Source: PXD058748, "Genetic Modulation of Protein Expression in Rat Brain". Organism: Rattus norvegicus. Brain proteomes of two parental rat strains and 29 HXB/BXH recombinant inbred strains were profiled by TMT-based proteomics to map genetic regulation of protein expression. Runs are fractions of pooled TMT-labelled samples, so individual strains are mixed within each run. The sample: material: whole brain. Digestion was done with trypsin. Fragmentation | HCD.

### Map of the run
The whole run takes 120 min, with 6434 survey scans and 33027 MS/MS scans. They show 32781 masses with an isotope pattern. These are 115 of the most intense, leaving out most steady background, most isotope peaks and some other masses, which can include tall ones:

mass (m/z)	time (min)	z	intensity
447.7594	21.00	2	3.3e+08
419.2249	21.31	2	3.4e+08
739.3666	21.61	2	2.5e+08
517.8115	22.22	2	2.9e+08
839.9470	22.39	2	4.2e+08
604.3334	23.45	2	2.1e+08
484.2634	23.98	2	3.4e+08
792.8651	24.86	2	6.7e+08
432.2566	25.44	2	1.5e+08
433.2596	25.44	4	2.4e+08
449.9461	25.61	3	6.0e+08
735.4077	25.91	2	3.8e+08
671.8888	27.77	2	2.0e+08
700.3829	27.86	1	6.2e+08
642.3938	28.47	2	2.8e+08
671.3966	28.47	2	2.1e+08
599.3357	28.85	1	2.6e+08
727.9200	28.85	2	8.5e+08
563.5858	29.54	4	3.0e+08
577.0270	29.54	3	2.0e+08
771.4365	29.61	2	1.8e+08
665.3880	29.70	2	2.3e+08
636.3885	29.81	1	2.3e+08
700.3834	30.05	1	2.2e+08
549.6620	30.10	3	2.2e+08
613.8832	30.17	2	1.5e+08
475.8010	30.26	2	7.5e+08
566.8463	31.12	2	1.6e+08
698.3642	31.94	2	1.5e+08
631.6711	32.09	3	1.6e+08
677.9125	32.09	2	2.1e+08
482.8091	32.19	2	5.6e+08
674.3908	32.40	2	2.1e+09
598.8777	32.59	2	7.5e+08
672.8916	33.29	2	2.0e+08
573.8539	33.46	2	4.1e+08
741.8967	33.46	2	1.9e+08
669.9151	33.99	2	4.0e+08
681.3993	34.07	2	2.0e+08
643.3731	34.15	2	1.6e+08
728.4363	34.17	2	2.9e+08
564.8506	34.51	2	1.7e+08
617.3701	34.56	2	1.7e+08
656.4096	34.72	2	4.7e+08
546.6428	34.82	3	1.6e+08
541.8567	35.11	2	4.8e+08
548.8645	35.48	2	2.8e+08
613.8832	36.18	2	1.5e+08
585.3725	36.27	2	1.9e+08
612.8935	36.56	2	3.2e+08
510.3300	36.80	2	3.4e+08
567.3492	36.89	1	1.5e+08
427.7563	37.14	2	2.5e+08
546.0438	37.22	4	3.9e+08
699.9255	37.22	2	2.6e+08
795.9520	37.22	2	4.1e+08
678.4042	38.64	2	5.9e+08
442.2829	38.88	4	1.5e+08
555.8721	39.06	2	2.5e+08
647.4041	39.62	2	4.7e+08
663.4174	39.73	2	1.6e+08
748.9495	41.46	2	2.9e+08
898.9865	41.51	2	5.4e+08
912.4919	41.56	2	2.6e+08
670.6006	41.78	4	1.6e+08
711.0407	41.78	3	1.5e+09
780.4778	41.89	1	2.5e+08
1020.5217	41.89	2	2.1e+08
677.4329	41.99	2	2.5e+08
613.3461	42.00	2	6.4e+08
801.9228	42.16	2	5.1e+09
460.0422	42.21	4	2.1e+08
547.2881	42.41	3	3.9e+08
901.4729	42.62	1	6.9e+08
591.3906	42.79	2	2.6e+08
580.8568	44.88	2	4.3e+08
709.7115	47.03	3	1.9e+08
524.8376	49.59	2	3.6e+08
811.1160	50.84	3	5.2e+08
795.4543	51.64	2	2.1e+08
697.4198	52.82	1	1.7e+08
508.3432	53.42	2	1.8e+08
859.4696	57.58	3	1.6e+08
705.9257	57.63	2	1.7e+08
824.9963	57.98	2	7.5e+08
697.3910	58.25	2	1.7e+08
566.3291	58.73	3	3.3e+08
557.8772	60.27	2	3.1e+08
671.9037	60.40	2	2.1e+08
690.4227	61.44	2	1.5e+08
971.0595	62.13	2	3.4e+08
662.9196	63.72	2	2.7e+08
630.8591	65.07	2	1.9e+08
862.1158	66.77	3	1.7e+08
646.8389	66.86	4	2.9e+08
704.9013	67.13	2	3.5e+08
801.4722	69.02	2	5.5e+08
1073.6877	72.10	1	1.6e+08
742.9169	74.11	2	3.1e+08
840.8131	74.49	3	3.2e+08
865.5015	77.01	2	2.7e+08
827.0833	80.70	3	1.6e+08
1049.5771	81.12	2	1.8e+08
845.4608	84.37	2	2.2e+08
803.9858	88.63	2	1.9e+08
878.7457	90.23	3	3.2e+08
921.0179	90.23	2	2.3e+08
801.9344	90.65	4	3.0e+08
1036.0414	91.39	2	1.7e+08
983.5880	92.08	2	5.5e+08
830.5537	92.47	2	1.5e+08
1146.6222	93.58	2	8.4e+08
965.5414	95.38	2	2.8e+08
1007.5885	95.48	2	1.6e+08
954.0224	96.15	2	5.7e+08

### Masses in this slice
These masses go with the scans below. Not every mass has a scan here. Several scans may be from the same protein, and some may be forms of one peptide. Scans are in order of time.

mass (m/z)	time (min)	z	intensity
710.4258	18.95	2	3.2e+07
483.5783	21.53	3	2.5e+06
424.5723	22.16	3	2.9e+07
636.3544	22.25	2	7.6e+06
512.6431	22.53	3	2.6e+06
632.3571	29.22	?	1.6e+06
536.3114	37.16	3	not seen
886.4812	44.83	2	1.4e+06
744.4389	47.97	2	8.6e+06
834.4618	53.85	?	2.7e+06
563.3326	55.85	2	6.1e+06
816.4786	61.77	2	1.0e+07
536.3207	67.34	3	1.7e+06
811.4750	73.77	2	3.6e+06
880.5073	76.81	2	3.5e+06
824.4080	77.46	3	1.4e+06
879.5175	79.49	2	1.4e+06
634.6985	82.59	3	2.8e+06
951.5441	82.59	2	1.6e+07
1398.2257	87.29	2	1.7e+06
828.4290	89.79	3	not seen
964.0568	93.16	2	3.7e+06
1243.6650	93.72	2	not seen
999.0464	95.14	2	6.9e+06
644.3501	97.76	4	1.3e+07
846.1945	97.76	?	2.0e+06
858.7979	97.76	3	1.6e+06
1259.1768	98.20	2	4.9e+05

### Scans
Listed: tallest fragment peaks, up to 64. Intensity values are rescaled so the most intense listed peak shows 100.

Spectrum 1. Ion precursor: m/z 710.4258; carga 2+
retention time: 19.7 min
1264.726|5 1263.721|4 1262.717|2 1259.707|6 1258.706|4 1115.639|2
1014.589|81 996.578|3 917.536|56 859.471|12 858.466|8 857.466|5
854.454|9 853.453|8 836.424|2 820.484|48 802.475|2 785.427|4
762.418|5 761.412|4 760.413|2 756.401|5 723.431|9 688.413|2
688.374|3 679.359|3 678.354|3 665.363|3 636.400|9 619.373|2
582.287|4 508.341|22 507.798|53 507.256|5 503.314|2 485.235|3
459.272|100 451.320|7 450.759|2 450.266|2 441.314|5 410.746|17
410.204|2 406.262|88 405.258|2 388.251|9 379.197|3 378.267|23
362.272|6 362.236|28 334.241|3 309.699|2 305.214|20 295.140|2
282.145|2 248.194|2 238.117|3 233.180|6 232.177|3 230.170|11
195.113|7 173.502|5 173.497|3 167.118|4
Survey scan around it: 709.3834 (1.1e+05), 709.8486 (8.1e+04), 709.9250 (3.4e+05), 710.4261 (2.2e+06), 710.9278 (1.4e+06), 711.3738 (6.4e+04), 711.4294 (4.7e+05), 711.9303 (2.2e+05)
Call: [TMTpro]-TPPPSQGK[TMTpro]
Match confidence: very high, 99%
Assignments: {"int. PP-CO": 167.118, "int. PP": 195.113, "int. PPS": 282.145, "cleaved tag": 305.214, "a1": 378.267, "int. PPPS": 379.197, "b1": 406.262, "int. PPSQ": 410.204, "y5++": 410.746, "y6-H2O++": 450.266, "y6-NH3++": 450.759, "y1": 451.320, "y6++": 459.272, "b2": 503.314, "int. PPPSQ": 507.256, "y7++": 507.798, "y2": 508.341, "y3-NH3": 619.373, "y3": 636.400, "y4": 723.431, "y5-H2O": 802.475, "y5": 820.484, "y6": 917.536, "y7-H2O": 996.578, "y7": 1014.589}

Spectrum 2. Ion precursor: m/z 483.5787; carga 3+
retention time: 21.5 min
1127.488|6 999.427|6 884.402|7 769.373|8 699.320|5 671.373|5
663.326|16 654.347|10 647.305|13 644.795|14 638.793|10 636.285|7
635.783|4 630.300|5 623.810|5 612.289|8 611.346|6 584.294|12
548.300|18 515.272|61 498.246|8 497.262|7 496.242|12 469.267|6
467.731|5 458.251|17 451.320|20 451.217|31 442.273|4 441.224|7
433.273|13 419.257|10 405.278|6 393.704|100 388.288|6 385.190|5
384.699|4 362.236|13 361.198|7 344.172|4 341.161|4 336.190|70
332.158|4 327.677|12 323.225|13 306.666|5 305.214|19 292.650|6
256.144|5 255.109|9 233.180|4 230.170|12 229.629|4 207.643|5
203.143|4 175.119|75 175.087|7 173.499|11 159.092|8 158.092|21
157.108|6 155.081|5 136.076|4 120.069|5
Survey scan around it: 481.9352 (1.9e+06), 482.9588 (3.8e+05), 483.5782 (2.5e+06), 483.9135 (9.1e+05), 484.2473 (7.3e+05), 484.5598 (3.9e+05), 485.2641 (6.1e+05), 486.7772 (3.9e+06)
Call: [TMTpro]-GADDDRGPWR
Match confidence: very high, 99%
Assignments: {"int. GP": 155.081, "y1-H2O": 157.108, "y1-NH3": 158.092, "W immonium": 159.092, "y1": 175.119, "y3++": 229.629, "cleaved tag": 305.214, "y5-NH3++": 327.677, "y5++": 336.190, "int. GPW": 341.161, "y2-NH3": 344.172, "y2": 361.198, "b1": 362.236, "y6-H2O++": 384.699, "y6-NH3++": 385.190, "y6++": 393.704, "a2": 405.278, "b2": 433.273, "y3-NH3": 441.224, "y7++": 451.217, "y3": 458.251, "b6++": 467.731, "b7++": 496.242, "y4-H2O": 497.262, "y4-NH3": 498.246, "y4": 515.272, "b3": 548.300, "y5-NH3": 654.347, "b4": 663.326, "y5": 671.373, "y6-NH3": 769.373, "y7-NH3": 884.402, "y8-NH3": 999.427}

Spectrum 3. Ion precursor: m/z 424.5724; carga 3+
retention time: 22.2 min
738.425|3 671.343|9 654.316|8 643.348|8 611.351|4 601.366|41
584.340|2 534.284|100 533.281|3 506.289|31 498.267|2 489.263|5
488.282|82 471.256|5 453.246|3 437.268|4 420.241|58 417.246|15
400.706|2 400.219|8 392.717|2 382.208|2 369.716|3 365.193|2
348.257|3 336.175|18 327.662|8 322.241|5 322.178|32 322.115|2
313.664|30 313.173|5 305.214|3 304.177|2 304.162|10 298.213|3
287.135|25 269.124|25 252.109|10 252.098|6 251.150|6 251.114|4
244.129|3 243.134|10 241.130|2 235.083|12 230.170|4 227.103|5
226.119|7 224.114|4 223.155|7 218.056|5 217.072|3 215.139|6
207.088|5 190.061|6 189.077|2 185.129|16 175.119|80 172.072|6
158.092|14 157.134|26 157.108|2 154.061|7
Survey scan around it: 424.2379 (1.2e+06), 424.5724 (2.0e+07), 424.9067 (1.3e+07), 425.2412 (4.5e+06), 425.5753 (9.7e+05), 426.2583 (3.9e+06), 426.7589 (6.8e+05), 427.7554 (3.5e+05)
Call: [TMTpro]-DNHLAIER
Match confidence: very high, 99%
Assignments: {"y1-H2O": 157.108, "int. LA-CO": 157.134, "y1-NH3": 158.092, "y1": 175.119, "int. LA": 185.129, "int. IE-CO": 215.139, "int. HL-CO": 223.155, "int. NH-CO": 224.114, "int. IE": 243.134, "int. HL": 251.150, "int. NH": 252.109, "y2-NH3": 287.135, "int. LAI": 298.213, "y2": 304.162, "cleaved tag": 305.214, "b3-NH3++": 327.662, "b3++": 336.175, "int. NHL": 365.193, "y6++": 369.716, "b4++": 392.717, "y3-NH3": 400.219, "y3": 417.246, "b1": 420.241, "y4-NH3": 471.256, "y4": 488.282, "a2": 506.289, "b2": 534.284, "y5-NH3": 584.340, "y5": 601.366, "a3": 643.348, "b3-NH3": 654.316, "b3": 671.343, "y6": 738.425}

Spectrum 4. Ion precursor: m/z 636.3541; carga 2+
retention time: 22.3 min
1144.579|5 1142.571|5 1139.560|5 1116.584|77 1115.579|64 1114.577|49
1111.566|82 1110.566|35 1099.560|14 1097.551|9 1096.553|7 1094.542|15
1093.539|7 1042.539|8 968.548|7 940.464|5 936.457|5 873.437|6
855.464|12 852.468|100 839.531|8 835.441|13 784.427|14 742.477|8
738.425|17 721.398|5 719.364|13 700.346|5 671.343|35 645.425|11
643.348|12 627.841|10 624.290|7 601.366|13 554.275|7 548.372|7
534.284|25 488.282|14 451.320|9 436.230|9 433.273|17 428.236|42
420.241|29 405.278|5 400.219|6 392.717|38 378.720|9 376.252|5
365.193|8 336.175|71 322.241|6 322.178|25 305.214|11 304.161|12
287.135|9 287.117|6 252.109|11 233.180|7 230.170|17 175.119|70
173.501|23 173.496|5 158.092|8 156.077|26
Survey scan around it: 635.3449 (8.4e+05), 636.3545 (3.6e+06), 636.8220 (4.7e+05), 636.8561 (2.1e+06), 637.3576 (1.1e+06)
The same neutral mass as scan 3, at another charge and at about the same time. Recurring here: that scan's b2, b3, b4++, y1, y2, y4, y5 and y6.
Call: [TMTpro]-DNHLAIER
Match confidence: very high, 99%
Assignments: {"y1-NH3": 158.092, "y1": 175.119, "int. NH": 252.109, "y2-NH3": 287.135, "y2": 304.161, "cleaved tag": 305.214, "int. NHL": 365.193, "b4++": 392.717, "y3-NH3": 400.219, "b1": 420.241, "b5++": 428.236, "int. NHLA": 436.230, "y4": 488.282, "b2": 534.284, "y5": 601.366, "prec-NH3++": 627.841, "a3": 643.348, "b3": 671.343, "y6-NH3": 721.398, "y6": 738.425, "b4": 784.427, "y7-NH3": 835.441, "y7": 852.468, "b5": 855.464, "b6": 968.548}

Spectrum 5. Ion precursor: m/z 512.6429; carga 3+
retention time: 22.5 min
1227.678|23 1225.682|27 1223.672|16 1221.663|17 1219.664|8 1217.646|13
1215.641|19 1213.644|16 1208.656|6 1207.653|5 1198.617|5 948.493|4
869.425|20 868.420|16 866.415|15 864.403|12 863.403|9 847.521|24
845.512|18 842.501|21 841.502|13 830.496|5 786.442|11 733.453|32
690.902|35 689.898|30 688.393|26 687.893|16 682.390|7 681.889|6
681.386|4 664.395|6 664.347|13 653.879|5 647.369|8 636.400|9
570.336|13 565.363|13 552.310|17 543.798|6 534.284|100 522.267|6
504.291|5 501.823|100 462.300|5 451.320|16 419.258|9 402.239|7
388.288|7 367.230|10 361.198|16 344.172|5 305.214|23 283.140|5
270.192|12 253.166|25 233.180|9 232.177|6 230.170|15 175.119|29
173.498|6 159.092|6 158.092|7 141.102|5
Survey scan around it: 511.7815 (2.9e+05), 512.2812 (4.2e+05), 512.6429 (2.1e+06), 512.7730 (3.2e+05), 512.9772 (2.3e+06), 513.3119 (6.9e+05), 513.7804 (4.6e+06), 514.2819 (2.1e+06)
Call: [TMTpro]-NDLRPANK[TMTpro]
Match confidence: very high, 99%
Assignments: {"int. PAN": 283.140, "cleaved tag": 305.214, "y4++": 367.230, "b4++": 402.239, "b1": 419.258, "y1": 451.320, "y6++": 501.823, "b2": 534.284, "y2": 565.363, "y3": 636.400, "b3": 647.369, "y4": 733.453, "b4-NH3": 786.442}

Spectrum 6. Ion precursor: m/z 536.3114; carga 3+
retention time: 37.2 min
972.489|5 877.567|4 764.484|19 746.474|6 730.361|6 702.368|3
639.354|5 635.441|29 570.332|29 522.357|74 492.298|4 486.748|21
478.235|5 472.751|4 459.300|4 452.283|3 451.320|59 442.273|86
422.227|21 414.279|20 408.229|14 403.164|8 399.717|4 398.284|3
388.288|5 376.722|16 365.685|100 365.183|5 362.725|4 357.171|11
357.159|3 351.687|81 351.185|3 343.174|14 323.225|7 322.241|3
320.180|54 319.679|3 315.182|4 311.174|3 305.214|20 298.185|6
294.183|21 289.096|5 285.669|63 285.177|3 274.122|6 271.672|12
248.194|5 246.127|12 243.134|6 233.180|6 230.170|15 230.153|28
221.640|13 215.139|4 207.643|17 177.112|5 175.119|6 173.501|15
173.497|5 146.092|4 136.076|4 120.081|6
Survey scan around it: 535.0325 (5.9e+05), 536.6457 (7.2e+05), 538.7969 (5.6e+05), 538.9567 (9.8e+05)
Call: [TMTpro]-HQC[Carbamidomethyl]LELAK[TMTpro]
Match confidence: very high, 99%
Assignments: {"int. LE-CO": 215.139, "b1++": 221.640, "int. LE": 243.134, "int. C[Carbamidomethyl]L-CO": 246.127, "int. C[Carbamidomethyl]L": 274.122, "b2++": 285.669, "int. QC[Carbamidomethyl]": 289.096, "cleaved tag": 305.214, "b3-NH3++": 357.171, "b3++": 365.685, "int. C[Carbamidomethyl]LE": 403.164, "a1": 414.279, "b4++": 422.227, "b1": 442.273, "y1": 451.320, "b5-NH3++": 478.235, "b5++": 486.748, "y2": 522.357, "b2": 570.332, "y3": 635.441, "a3": 702.368, "b3": 730.361, "y4-H2O": 746.474, "y4": 764.484, "y5": 877.567, "b5": 972.489}

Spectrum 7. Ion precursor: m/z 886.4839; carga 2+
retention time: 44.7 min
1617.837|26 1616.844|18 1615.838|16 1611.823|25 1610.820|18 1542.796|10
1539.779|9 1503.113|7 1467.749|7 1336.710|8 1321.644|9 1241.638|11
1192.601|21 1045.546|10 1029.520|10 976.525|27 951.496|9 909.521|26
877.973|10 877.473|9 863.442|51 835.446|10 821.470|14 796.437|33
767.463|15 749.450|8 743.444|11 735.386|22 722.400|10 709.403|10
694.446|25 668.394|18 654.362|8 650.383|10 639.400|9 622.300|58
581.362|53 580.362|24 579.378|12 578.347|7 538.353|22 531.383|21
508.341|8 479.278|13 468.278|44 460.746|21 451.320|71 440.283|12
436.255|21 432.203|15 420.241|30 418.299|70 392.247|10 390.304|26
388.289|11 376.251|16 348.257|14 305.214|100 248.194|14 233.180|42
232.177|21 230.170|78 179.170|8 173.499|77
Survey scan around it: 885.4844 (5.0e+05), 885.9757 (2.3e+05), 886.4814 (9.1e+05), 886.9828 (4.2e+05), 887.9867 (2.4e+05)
Call: [TMTpro]-DSDLQLSEEK[TMTpro]
Match confidence: very high, 99%
Assignments: {"cleaved tag": 305.214, "a1": 392.247, "b1": 420.241, "y1": 451.320, "a2": 479.278, "y2": 580.362, "b3": 622.300, "y3": 709.403, "b4": 735.386, "y4": 796.437, "a5": 835.446, "b5": 863.442, "prec-H2O++": 877.473, "prec-NH3++": 877.973, "y5": 909.521, "b6": 976.525, "b7-H2O": 1045.546, "b8": 1192.601, "b9": 1321.644}

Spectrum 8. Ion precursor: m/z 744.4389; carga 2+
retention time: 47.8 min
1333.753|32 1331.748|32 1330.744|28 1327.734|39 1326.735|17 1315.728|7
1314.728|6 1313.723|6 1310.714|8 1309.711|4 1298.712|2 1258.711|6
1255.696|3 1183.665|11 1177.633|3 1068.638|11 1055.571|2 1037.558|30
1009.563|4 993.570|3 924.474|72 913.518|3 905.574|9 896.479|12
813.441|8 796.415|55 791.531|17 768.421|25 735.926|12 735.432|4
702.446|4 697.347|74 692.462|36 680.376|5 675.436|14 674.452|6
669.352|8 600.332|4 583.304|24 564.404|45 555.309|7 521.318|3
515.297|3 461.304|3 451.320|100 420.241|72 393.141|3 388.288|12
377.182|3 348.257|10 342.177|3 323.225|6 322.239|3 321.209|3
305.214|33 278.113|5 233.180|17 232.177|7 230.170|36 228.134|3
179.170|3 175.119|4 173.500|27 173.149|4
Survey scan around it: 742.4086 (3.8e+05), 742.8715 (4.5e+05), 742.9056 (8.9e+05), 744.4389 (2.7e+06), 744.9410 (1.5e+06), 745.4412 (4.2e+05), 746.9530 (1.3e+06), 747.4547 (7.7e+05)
Call: [TMTpro]-DYNVQIK[TMTpro]
Match confidence: very high, 99%
Assignments: {"int. VQ": 228.134, "int. YN": 278.113, "cleaved tag": 305.214, "int. NVQ": 342.177, "int. YNV": 377.182, "b1": 420.241, "y1": 451.320, "a2": 555.309, "y2": 564.404, "b2": 583.304, "a3": 669.352, "y3-H2O": 674.452, "y3-NH3": 675.436, "y3": 692.462, "b3": 697.347, "prec-H2O++": 735.432, "prec-NH3++": 735.926, "a4": 768.421, "y4": 791.531, "b4": 796.415, "a5": 896.479, "y5": 905.574, "b5": 924.474, "a6": 1009.563, "b6": 1037.558, "y6": 1068.638}

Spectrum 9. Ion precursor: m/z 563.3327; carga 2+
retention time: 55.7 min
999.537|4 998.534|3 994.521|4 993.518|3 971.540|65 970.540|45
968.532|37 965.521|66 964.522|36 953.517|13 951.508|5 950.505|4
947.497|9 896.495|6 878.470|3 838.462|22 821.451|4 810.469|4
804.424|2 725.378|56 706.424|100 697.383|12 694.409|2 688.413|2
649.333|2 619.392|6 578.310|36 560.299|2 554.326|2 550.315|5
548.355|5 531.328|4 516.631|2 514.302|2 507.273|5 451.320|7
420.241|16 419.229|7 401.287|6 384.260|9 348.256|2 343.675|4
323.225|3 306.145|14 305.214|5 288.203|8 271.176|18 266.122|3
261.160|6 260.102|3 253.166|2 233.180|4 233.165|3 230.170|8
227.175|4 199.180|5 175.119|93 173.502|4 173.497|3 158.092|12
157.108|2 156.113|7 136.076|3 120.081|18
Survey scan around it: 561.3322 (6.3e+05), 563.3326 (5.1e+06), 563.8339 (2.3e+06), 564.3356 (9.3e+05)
Call: [TMTpro]-DSAFLLR
Match confidence: very high, 99%
Assignments: {"F immonium": 120.081, "y1-H2O": 157.108, "y1-NH3": 158.092, "y1": 175.119, "int. LL-CO": 199.180, "int. LL": 227.175, "int. FL-CO": 233.165, "int. FL": 261.160, "y2-NH3": 271.176, "y2": 288.203, "cleaved tag": 305.214, "int. SAF": 306.145, "y3-NH3": 384.260, "y3": 401.287, "int. SAFL": 419.229, "b1": 420.241, "b2": 507.273, "y4-NH3": 531.328, "y4": 548.355, "a3": 550.315, "prec-H2O++": 554.326, "b3-H2O": 560.299, "b3": 578.310, "y5": 619.392, "y6-H2O": 688.413, "a4": 697.383, "y6": 706.424, "b4": 725.378, "a5": 810.469, "b5": 838.462}

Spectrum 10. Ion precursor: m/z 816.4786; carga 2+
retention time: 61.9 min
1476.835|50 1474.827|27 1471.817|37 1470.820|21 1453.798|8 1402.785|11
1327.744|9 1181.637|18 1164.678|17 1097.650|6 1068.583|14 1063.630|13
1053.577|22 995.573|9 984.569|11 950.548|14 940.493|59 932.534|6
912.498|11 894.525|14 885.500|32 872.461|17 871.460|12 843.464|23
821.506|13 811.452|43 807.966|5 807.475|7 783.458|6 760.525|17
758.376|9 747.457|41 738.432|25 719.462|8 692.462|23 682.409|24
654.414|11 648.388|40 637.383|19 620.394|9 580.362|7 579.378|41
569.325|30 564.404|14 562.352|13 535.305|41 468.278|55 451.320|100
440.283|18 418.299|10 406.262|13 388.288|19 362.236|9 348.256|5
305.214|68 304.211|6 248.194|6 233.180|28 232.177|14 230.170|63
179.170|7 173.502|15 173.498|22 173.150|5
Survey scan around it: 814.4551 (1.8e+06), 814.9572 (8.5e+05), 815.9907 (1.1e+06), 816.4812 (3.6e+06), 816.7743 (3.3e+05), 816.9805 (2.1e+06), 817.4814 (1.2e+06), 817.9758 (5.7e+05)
Call: [TMTpro]-TEIVFTGEK[TMTpro]
Match confidence: very high, 99%
Assignments: {"cleaved tag": 305.214, "b1": 406.262, "y1": 451.320, "b2": 535.305, "y2-H2O": 562.352, "y2": 580.362, "a3": 620.394, "y3": 637.383, "b3": 648.388, "a4": 719.462, "y4": 738.432, "b4": 747.457, "prec-H2O++": 807.475, "prec-NH3++": 807.966, "y5": 885.500, "b5": 894.525, "y6": 984.569, "b6": 995.573, "y7": 1097.650, "b8": 1181.637}

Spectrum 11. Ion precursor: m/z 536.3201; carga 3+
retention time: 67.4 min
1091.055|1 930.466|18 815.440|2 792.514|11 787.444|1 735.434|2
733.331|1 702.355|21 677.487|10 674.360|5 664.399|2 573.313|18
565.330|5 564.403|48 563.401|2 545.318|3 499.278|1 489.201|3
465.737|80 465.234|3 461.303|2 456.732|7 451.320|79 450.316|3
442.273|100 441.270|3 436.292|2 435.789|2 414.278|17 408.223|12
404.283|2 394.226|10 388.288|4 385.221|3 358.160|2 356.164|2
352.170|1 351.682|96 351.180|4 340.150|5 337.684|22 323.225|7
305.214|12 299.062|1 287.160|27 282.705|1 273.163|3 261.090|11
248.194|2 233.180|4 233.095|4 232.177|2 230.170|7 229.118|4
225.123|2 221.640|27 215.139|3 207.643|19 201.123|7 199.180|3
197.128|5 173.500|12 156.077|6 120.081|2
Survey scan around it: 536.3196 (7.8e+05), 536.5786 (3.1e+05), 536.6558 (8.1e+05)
Call: [TMTpro]-HMEIDIIK[TMTpro]
Match confidence: very high, 99%
Assignments: {"int. ID-CO": 201.123, "b1++": 221.640, "int. ID": 229.118, "int. ME-CO": 233.095, "int. ME": 261.090, "y2++": 282.705, "b2++": 287.160, "cleaved tag": 305.214, "int. EID-H2O": 340.150, "b3++": 351.682, "int. EID": 358.160, "b4++": 408.223, "a1": 414.278, "b1": 442.273, "y1": 451.320, "b5-H2O++": 456.732, "b5++": 465.737, "int. MEID": 489.201, "a2": 545.318, "y2": 564.403, "b2": 573.313, "a3": 674.360, "y3": 677.487, "b3": 702.355, "a4": 787.444, "y4": 792.514, "b4": 815.440, "b5": 930.466}

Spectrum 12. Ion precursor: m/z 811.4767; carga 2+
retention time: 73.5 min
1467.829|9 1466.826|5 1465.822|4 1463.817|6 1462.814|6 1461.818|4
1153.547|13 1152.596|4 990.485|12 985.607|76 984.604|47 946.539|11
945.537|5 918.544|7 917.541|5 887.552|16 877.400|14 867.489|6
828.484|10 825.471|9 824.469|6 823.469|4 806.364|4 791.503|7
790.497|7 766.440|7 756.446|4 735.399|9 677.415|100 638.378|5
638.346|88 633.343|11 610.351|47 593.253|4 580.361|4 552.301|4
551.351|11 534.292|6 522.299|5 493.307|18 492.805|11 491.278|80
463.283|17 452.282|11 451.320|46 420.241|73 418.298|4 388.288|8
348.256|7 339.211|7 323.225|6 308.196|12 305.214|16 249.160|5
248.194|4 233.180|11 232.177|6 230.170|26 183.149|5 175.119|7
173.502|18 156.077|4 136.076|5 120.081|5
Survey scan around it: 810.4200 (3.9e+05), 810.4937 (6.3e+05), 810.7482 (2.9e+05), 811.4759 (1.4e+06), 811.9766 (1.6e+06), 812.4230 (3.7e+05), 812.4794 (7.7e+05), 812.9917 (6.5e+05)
Call: [TMTpro]-DAFPPLPEK[TMTpro]
Match confidence: very high, 99%
Assignments: {"F immonium": 120.081, "cleaved tag": 305.214, "int. PPL": 308.196, "b1": 420.241, "y1": 451.320, "a2": 463.283, "b2": 491.278, "y6++": 492.805, "int. PPLPE": 534.292, "y2": 580.361, "a3": 610.351, "b3": 638.346, "y3": 677.415, "b4": 735.399, "y4": 790.497, "y5": 887.552, "a6": 917.541, "b6": 945.537, "y6": 984.604}

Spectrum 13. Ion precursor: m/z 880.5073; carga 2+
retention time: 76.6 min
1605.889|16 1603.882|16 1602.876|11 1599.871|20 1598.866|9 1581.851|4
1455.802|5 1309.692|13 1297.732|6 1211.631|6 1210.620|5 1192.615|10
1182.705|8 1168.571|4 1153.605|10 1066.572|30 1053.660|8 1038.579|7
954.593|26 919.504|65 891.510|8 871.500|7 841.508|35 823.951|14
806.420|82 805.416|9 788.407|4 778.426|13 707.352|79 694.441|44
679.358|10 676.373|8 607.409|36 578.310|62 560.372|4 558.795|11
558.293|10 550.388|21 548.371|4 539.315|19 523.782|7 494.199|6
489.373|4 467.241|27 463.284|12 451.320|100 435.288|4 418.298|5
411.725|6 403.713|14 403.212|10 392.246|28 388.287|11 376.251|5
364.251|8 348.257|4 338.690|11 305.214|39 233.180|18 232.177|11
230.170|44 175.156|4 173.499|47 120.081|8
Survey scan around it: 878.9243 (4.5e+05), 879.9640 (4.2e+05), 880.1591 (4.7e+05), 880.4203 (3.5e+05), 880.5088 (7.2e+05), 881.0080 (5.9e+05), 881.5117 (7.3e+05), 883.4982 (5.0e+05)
Call: [TMTpro]-SADEVLFSGVK[TMTpro]
Match confidence: very high, 99%
Assignments: {"F immonium": 120.081, "cleaved tag": 305.214, "a1": 364.251, "b1": 392.246, "a2": 435.288, "y1": 451.320, "b2": 463.284, "y2": 550.388, "b3": 578.310, "y3": 607.409, "y10-NH3++": 676.373, "a4": 679.358, "y4": 694.441, "b4": 707.352, "a5": 778.426, "b5-H2O": 788.407, "b5": 806.420, "y5": 841.508, "prec-H2O++": 871.500, "a6": 891.510, "b6": 919.504, "y6": 954.593, "a7": 1038.579, "y7": 1053.660, "b7": 1066.572, "b8": 1153.605, "y8": 1182.705, "b9-H2O": 1192.615, "b9": 1210.620, "b9 iso1": 1211.631, "y9": 1297.732, "b10": 1309.692}

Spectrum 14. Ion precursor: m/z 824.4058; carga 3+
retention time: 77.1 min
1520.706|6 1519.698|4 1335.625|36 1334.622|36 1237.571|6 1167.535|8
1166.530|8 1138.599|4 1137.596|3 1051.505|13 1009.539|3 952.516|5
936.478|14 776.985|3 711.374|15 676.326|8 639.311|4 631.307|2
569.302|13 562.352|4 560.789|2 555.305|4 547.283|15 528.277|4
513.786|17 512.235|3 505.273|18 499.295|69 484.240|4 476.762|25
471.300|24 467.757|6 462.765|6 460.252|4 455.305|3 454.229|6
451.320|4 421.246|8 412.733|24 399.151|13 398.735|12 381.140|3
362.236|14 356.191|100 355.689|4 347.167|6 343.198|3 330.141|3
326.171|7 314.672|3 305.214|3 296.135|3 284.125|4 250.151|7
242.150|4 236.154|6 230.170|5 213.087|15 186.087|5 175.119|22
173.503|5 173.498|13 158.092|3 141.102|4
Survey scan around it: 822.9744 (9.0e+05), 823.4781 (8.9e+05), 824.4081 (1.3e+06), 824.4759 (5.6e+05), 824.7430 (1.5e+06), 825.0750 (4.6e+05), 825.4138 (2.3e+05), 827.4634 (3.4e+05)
Call: [TMTpro]-GHPDLQGQPADDIFESIGDR
Match confidence: very high, 99%
Assignments: {"y1-NH3": 158.092, "y1": 175.119, "int. QG": 186.087, "int. PD": 213.087, "int. LQ": 242.150, "b2++": 250.151, "int. PAD": 284.125, "cleaved tag": 305.214, "int. PDL": 326.171, "y3-NH3": 330.141, "y3": 347.167, "b4++": 356.191, "b1": 362.236, "int. PADD": 399.151, "b5++": 412.733, "int. PDLQ": 454.229, "y4": 460.252, "b6-H2O++": 467.757, "a2": 471.300, "b6++": 476.762, "b2": 499.295, "b7++": 505.273, "int. PADDI": 512.235, "y5": 547.283, "b8-NH3++": 560.789, "b8++": 569.302, "int. PDLQGQ": 639.311, "y6": 676.326, "b4": 711.374, "y8": 936.478, "b6": 952.516, "b7": 1009.539, "y9": 1051.505, "b8": 1137.596, "b8 iso1": 1138.599, "y10": 1166.530, "y10 iso1": 1167.535, "y11": 1237.571, "y12": 1334.622, "y12 iso1": 1335.625, "y14": 1519.698, "y14 iso1": 1520.706}

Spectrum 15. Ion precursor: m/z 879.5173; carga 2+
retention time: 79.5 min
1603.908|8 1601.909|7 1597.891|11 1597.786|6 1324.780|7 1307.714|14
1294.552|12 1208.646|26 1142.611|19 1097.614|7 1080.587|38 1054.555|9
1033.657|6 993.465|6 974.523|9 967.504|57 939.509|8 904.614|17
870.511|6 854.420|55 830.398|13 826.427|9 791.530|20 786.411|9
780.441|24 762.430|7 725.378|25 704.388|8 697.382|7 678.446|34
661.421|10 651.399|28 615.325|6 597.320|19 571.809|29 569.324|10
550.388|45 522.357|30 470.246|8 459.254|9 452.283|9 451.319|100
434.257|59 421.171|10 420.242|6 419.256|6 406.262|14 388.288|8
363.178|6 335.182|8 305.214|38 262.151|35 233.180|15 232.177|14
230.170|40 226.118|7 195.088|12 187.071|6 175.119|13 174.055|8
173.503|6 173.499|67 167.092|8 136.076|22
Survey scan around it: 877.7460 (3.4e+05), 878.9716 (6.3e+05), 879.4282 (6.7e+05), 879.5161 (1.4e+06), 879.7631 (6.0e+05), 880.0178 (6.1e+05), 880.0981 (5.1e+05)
Call: [TMTpro]-EYQELLQVK[TMTpro]
Match confidence: very high, 99%
Assignments: {"Y immonium": 136.076, "cleaved tag": 305.214, "a1": 406.262, "int. YQE": 421.171, "b1": 434.257, "y1": 451.319, "y2": 550.388, "a2": 569.324, "b2": 597.320, "y3-NH3": 661.421, "y3": 678.446, "a3": 697.382, "b3": 725.378, "y4": 791.530, "a4": 826.427, "b4": 854.420, "prec-H2O++": 870.511, "y5": 904.614, "a5": 939.509, "b5": 967.504, "y6": 1033.657, "b6": 1080.587, "b7": 1208.646, "b8": 1307.714, "y8": 1324.780}

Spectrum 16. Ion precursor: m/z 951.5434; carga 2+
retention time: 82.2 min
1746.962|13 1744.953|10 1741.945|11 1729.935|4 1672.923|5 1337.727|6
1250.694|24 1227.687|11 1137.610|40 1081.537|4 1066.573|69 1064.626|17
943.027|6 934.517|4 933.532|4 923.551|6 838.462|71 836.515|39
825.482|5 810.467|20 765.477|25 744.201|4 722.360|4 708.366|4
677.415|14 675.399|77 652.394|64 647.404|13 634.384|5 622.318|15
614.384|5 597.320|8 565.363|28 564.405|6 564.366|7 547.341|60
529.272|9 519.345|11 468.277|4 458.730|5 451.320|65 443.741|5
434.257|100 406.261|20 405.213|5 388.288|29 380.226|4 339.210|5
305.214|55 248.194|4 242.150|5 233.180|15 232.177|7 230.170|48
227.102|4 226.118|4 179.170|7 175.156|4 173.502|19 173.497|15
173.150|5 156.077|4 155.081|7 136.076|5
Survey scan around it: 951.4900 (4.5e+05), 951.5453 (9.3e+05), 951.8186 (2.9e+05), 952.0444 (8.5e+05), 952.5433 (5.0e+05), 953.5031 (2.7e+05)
Call: [TMTpro]-ELQYIDAISNK[TMTpro]
Match confidence: very high, 99%
Assignments: {"Y immonium": 136.076, "int. LQ": 242.150, "cleaved tag": 305.214, "int. LQY": 405.213, "a1": 406.261, "b1": 434.257, "y1": 451.320, "a2": 519.345, "b2": 547.341, "y2": 565.363, "y3-H2O": 634.384, "a3": 647.404, "y3": 652.394, "b3": 675.399, "y4": 765.477, "a4": 810.467, "y5": 836.515, "b4": 838.462, "b5-H2O": 933.532, "b5-NH3": 934.517, "prec-NH3++": 943.027, "y7": 1064.626, "b6": 1066.573, "b7": 1137.610, "y8": 1227.687, "b8": 1250.694, "b9": 1337.727}

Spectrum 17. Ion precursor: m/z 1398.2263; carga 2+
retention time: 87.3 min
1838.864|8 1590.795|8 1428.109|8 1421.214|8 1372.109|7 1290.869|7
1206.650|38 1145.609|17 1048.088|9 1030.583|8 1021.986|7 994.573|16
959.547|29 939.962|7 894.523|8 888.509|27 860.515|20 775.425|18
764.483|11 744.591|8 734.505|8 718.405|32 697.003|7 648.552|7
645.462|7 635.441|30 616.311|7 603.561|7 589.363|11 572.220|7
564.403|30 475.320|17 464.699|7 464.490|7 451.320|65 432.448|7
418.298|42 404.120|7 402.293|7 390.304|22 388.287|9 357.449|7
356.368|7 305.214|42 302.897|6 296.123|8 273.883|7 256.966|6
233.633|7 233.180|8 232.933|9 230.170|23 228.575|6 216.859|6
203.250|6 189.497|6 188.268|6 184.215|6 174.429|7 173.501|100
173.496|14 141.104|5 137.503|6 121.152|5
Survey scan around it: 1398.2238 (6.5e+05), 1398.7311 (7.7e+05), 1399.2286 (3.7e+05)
Call: [TMTpro]-IGNEGLAADLTDDPDTEEALK[TMTpro]
Match confidence: very high, 99%
Assignments: {"cleaved tag": 305.214, "a1": 390.304, "b1": 418.298, "y1": 451.320, "b2": 475.320, "y2": 564.403, "int. PDTEE": 572.220, "b3": 589.363, "y3": 635.441, "b4": 718.405, "y4": 764.483, "b5": 775.425, "a6": 860.515, "b6": 888.509, "b7": 959.547, "y6": 994.573, "b8": 1030.583, "b9": 1145.609, "y8": 1206.650}

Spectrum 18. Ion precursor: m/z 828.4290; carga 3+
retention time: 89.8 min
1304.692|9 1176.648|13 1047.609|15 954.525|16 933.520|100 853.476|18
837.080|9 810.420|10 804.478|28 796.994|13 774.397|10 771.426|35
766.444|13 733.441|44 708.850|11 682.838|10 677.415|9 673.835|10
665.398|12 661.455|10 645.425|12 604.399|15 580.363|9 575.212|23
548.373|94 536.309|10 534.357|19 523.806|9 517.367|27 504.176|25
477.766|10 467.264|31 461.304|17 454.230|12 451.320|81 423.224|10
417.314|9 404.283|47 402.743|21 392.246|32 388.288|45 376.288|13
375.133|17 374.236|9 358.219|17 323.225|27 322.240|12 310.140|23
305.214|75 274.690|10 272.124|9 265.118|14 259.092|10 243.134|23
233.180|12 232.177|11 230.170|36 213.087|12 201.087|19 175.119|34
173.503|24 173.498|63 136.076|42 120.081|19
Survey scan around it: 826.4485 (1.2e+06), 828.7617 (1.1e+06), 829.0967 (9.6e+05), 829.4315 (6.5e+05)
Call: [TMTpro]-VISEAELEEYTSTM[Oxidation]EK[TMTpro]
Match confidence: very high, 99%
Assignments: {"Y immonium": 136.076, "cleaved tag": 305.214, "a1": 376.288, "b1": 404.283, "y1": 451.320, "b2": 517.367, "y2": 580.363, "b3": 604.399, "b4": 733.441, "b5": 804.478, "b6": 933.520, "b9": 1304.692}

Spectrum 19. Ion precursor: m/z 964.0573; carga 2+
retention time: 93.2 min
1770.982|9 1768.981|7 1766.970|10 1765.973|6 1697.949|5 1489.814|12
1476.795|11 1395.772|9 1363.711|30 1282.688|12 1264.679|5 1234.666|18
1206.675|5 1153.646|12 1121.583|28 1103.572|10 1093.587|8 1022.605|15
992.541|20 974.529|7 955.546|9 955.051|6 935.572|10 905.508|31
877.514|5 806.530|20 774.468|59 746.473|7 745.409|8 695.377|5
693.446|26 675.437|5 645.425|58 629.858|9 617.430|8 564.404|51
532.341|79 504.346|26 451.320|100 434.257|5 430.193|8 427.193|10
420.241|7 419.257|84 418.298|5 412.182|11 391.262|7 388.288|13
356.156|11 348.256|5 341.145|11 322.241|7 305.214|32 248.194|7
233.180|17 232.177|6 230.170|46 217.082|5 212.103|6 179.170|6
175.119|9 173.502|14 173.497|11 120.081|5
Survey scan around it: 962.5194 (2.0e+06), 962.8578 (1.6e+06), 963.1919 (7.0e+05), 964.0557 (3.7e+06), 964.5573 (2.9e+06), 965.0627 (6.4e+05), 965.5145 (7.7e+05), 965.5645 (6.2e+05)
Call: [TMTpro]-NLIEMSELEIK[TMTpro]
Match confidence: very high, 99%
Assignments: {"int. SE": 217.082, "cleaved tag": 305.214, "a1": 391.262, "b1": 419.257, "y1": 451.320, "a2": 504.346, "b2": 532.341, "y2": 564.404, "a3": 617.430, "b3": 645.425, "y3-H2O": 675.437, "y3": 693.446, "a4": 746.473, "b4": 774.468, "y4": 806.530, "a5": 877.514, "b5": 905.508, "y5": 935.572, "prec-H2O++": 955.051, "prec-NH3++": 955.546, "b6-H2O": 974.529, "b6": 992.541, "y6": 1022.605, "a7": 1093.587, "b7-H2O": 1103.572, "b7": 1121.583, "y7": 1153.646, "a8": 1206.675, "b8": 1234.666, "y8-H2O": 1264.679, "y8": 1282.688, "b9": 1363.711, "y9": 1395.772, "b10": 1476.795}

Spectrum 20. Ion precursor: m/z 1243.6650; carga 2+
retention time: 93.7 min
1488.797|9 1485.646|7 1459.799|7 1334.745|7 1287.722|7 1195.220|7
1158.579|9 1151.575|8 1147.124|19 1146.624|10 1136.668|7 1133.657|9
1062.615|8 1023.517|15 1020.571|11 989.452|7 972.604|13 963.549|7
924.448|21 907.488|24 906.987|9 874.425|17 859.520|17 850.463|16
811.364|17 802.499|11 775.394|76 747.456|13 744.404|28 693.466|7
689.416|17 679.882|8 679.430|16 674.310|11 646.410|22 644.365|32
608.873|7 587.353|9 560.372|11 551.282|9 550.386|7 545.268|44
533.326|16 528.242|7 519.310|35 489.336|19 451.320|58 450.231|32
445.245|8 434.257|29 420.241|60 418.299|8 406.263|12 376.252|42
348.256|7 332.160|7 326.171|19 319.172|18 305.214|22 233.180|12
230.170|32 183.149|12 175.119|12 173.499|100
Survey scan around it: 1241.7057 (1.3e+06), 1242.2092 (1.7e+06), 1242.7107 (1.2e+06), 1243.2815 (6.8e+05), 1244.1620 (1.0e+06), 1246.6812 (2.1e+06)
Call: [TMTpro]-EVLTC[Carbamidomethyl]ILC[Carbamidomethyl]QEEQEVK[TMTpro]
Match confidence: very high, 99%
Assignments: {"cleaved tag": 305.214, "a1": 406.263, "b1": 434.257, "y1": 451.320, "b2": 533.326, "y2": 550.386, "b3": 646.410, "y3": 679.430, "b4": 747.456, "b5": 907.488, "b6": 1020.571, "b7": 1133.657}

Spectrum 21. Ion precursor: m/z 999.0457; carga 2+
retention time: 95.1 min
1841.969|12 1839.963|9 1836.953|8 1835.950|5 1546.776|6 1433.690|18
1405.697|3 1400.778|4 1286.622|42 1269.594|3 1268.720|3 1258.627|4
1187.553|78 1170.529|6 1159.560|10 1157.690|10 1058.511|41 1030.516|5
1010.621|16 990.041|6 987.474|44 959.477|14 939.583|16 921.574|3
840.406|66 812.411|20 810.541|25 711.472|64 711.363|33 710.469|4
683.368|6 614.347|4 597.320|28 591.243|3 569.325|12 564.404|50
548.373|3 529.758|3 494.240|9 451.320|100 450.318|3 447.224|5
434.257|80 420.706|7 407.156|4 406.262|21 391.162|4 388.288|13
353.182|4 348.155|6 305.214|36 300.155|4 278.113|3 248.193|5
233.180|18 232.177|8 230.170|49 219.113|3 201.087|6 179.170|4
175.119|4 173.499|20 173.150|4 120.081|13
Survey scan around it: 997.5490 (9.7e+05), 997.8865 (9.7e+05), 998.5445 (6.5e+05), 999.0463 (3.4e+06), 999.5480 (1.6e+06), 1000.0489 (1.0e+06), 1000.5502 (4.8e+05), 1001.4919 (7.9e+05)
Call: [TMTpro]-EYNEFAEVFLK[TMTpro]
Match confidence: very high, 99%
Assignments: {"F immonium": 120.081, "int. AE": 201.087, "int. FA": 219.113, "int. YN": 278.113, "int. AEV": 300.155, "cleaved tag": 305.214, "int. EFA": 348.155, "int. NEF": 391.162, "a1": 406.262, "int. YNE": 407.156, "b1": 434.257, "int. FAEV": 447.224, "y1": 451.320, "y2": 564.404, "a2": 569.325, "b2": 597.320, "a3": 683.368, "b3": 711.363, "y3": 711.472, "y4": 810.541, "a4": 812.411, "b4": 840.406, "y5-H2O": 921.574, "y5": 939.583, "a5": 959.477, "b5": 987.474, "prec-H2O++": 990.041, "y6": 1010.621, "a6": 1030.516, "b6": 1058.511, "y7": 1157.690, "a7": 1159.560, "b7-NH3": 1170.529, "b7": 1187.553, "a8": 1258.627, "y8-H2O": 1268.720, "b8-NH3": 1269.594, "b8": 1286.622, "y9": 1400.778, "a9": 1405.697, "b9": 1433.690, "b10": 1546.776}

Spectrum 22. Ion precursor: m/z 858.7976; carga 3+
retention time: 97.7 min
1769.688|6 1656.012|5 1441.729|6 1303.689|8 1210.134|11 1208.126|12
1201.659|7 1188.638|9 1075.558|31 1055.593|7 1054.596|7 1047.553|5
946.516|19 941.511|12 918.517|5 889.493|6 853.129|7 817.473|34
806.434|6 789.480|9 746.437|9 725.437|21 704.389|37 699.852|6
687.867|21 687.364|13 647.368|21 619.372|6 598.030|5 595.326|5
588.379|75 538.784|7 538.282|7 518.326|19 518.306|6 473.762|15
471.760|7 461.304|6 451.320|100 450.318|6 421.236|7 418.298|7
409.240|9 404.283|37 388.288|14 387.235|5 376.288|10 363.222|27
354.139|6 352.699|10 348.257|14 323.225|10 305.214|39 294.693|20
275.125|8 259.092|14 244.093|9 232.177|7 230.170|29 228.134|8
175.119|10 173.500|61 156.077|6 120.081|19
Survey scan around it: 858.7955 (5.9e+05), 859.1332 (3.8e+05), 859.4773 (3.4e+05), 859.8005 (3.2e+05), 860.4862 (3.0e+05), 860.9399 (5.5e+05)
Call: [TMTpro]-VNEGLEEINAFLTDHHK[TMTpro]
Match confidence: very high, 99%
Assignments: {"F immonium": 120.081, "int. IN": 228.134, "int. NE": 244.093, "int. EE": 259.092, "int. HH": 275.125, "y2++": 294.693, "cleaved tag": 305.214, "int. TDH": 354.139, "y3++": 363.222, "a1": 376.288, "b1": 404.283, "y1": 451.320, "b2": 518.326, "y2": 588.379, "a3": 619.372, "b3": 647.368, "b4-NH3": 687.364, "b4": 704.389, "y3": 725.437, "a5": 789.480, "b5": 817.473, "prec-NH3+++": 853.129, "a6": 918.517, "y5": 941.511, "b6": 946.516, "y6": 1054.596, "y6 iso1": 1055.593, "b7": 1075.558, "b8": 1188.638, "y7": 1201.659}

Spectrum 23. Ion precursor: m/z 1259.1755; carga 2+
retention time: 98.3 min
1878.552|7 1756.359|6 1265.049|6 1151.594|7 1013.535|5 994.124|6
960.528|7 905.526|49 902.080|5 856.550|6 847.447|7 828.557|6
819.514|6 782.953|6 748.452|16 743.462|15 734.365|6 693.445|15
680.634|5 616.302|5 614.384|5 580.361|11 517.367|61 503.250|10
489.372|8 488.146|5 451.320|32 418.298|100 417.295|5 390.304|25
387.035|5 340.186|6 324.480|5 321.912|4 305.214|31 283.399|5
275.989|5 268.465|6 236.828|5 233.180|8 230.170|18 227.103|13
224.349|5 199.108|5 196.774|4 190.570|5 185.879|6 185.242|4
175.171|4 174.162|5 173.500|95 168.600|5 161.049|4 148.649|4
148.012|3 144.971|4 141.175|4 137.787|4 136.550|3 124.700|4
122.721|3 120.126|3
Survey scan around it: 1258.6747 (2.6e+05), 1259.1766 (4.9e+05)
Call: [TMTpro]-LVPEIYFAEMDPDLEK[TMTpro]
Match confidence: very high, 99%
Assignments: {"int. PE-CO": 199.108, "int. PE": 227.103, "cleaved tag": 305.214, "int. PEI": 340.186, "a1": 390.304, "b1": 418.298, "y1": 451.320, "a2": 489.372, "int. PEIY": 503.250, "b2": 517.367, "y2": 580.361, "y3": 693.445, "b4": 743.462, "a5": 828.557, "b5": 856.550, "y5": 905.526, "y7": 1151.594}

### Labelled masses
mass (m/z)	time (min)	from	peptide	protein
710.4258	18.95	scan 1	[TMTpro]-TPPPSQGK[TMTpro]	Mbp
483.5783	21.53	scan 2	[TMTpro]-GADDDRGPWR	Eif3a
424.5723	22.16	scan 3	[TMTpro]-DNHLAIER	Epb41l1
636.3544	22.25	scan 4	[TMTpro]-DNHLAIER	Epb41l1
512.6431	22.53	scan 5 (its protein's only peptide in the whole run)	[TMTpro]-NDLRPANK[TMTpro]	Ncbp3 (rests on one peptide)
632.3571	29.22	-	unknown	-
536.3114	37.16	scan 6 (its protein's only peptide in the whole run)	[TMTpro]-HQC[Carbamidomethyl]LELAK[TMTpro]	Nup107 (rests on one peptide)
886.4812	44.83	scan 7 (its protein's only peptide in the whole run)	[TMTpro]-DSDLQLSEEK[TMTpro]	Ppp4r2 (rests on one peptide)
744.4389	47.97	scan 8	[TMTpro]-DYNVQIK[TMTpro]	Hdlbp
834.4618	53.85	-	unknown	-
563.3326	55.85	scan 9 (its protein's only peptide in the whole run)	[TMTpro]-DSAFLLR	Rlbp1 (rests on one peptide)
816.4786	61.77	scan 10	[TMTpro]-TEIVFTGEK[TMTpro]	Hdlbp
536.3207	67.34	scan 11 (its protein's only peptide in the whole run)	[TMTpro]-HMEIDIIK[TMTpro]	Vps26b (rests on one peptide)
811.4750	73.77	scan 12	[TMTpro]-DAFPPLPEK[TMTpro]	Hdlbp
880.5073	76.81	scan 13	[TMTpro]-SADEVLFSGVK[TMTpro]	Snx5
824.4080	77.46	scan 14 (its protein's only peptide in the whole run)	[TMTpro]-GHPDLQGQPADDIFESIGDR	Lman1 (rests on one peptide)
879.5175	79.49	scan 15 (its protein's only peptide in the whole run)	[TMTpro]-EYQELLQVK[TMTpro]	Synm (rests on one peptide)
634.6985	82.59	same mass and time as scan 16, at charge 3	[TMTpro]-ELQYIDAISNK[TMTpro]	Baiap2
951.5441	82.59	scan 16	[TMTpro]-ELQYIDAISNK[TMTpro]	Baiap2
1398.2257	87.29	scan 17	[TMTpro]-IGNEGLAADLTDDPDTEEALK[TMTpro]	Strn3
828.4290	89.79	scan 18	[TMTpro]-VISEAELEEYTSTM[Oxidation]EK[TMTpro]	Scgn
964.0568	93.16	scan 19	[TMTpro]-NLIEMSELEIK[TMTpro]	Snx5
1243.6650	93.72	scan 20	[TMTpro]-EVLTC[Carbamidomethyl]ILC[Carbamidomethyl]QEEQEVK[TMTpro]	Ubr1
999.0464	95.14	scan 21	[TMTpro]-EYNEFAEVFLK[TMTpro]	Ipo7
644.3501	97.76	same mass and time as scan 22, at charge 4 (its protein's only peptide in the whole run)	[TMTpro]-VNEGLEEINAFLTDHHK[TMTpro]	Plcxd3 (rests on one peptide)
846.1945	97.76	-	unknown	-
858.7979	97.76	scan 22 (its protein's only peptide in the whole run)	[TMTpro]-VNEGLEEINAFLTDHHK[TMTpro]	Plcxd3 (rests on one peptide)
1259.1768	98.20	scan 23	[TMTpro]-LVPEIYFAEMDPDLEK[TMTpro]	Ubr1

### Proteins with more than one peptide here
- Scans 8, 10 and 12: 3 peptides of Vigilin (Hdlbp, Q9Z1A6). These scans cover residues 42-50, 266-274 and 902-908 of its 1268 residues.
- Scans 13 and 19: 2 peptides of Sorting nexin-5 (Snx5, B1H267). These scans cover residues 193-203 and 375-385 of its 404 residues.
- Scans 20 and 23: 2 peptides of E3 ubiquitin-protein ligase (Ubr1, D5MTG9). These scans cover residues 46-61 and 1097-1111 of its 1757 residues.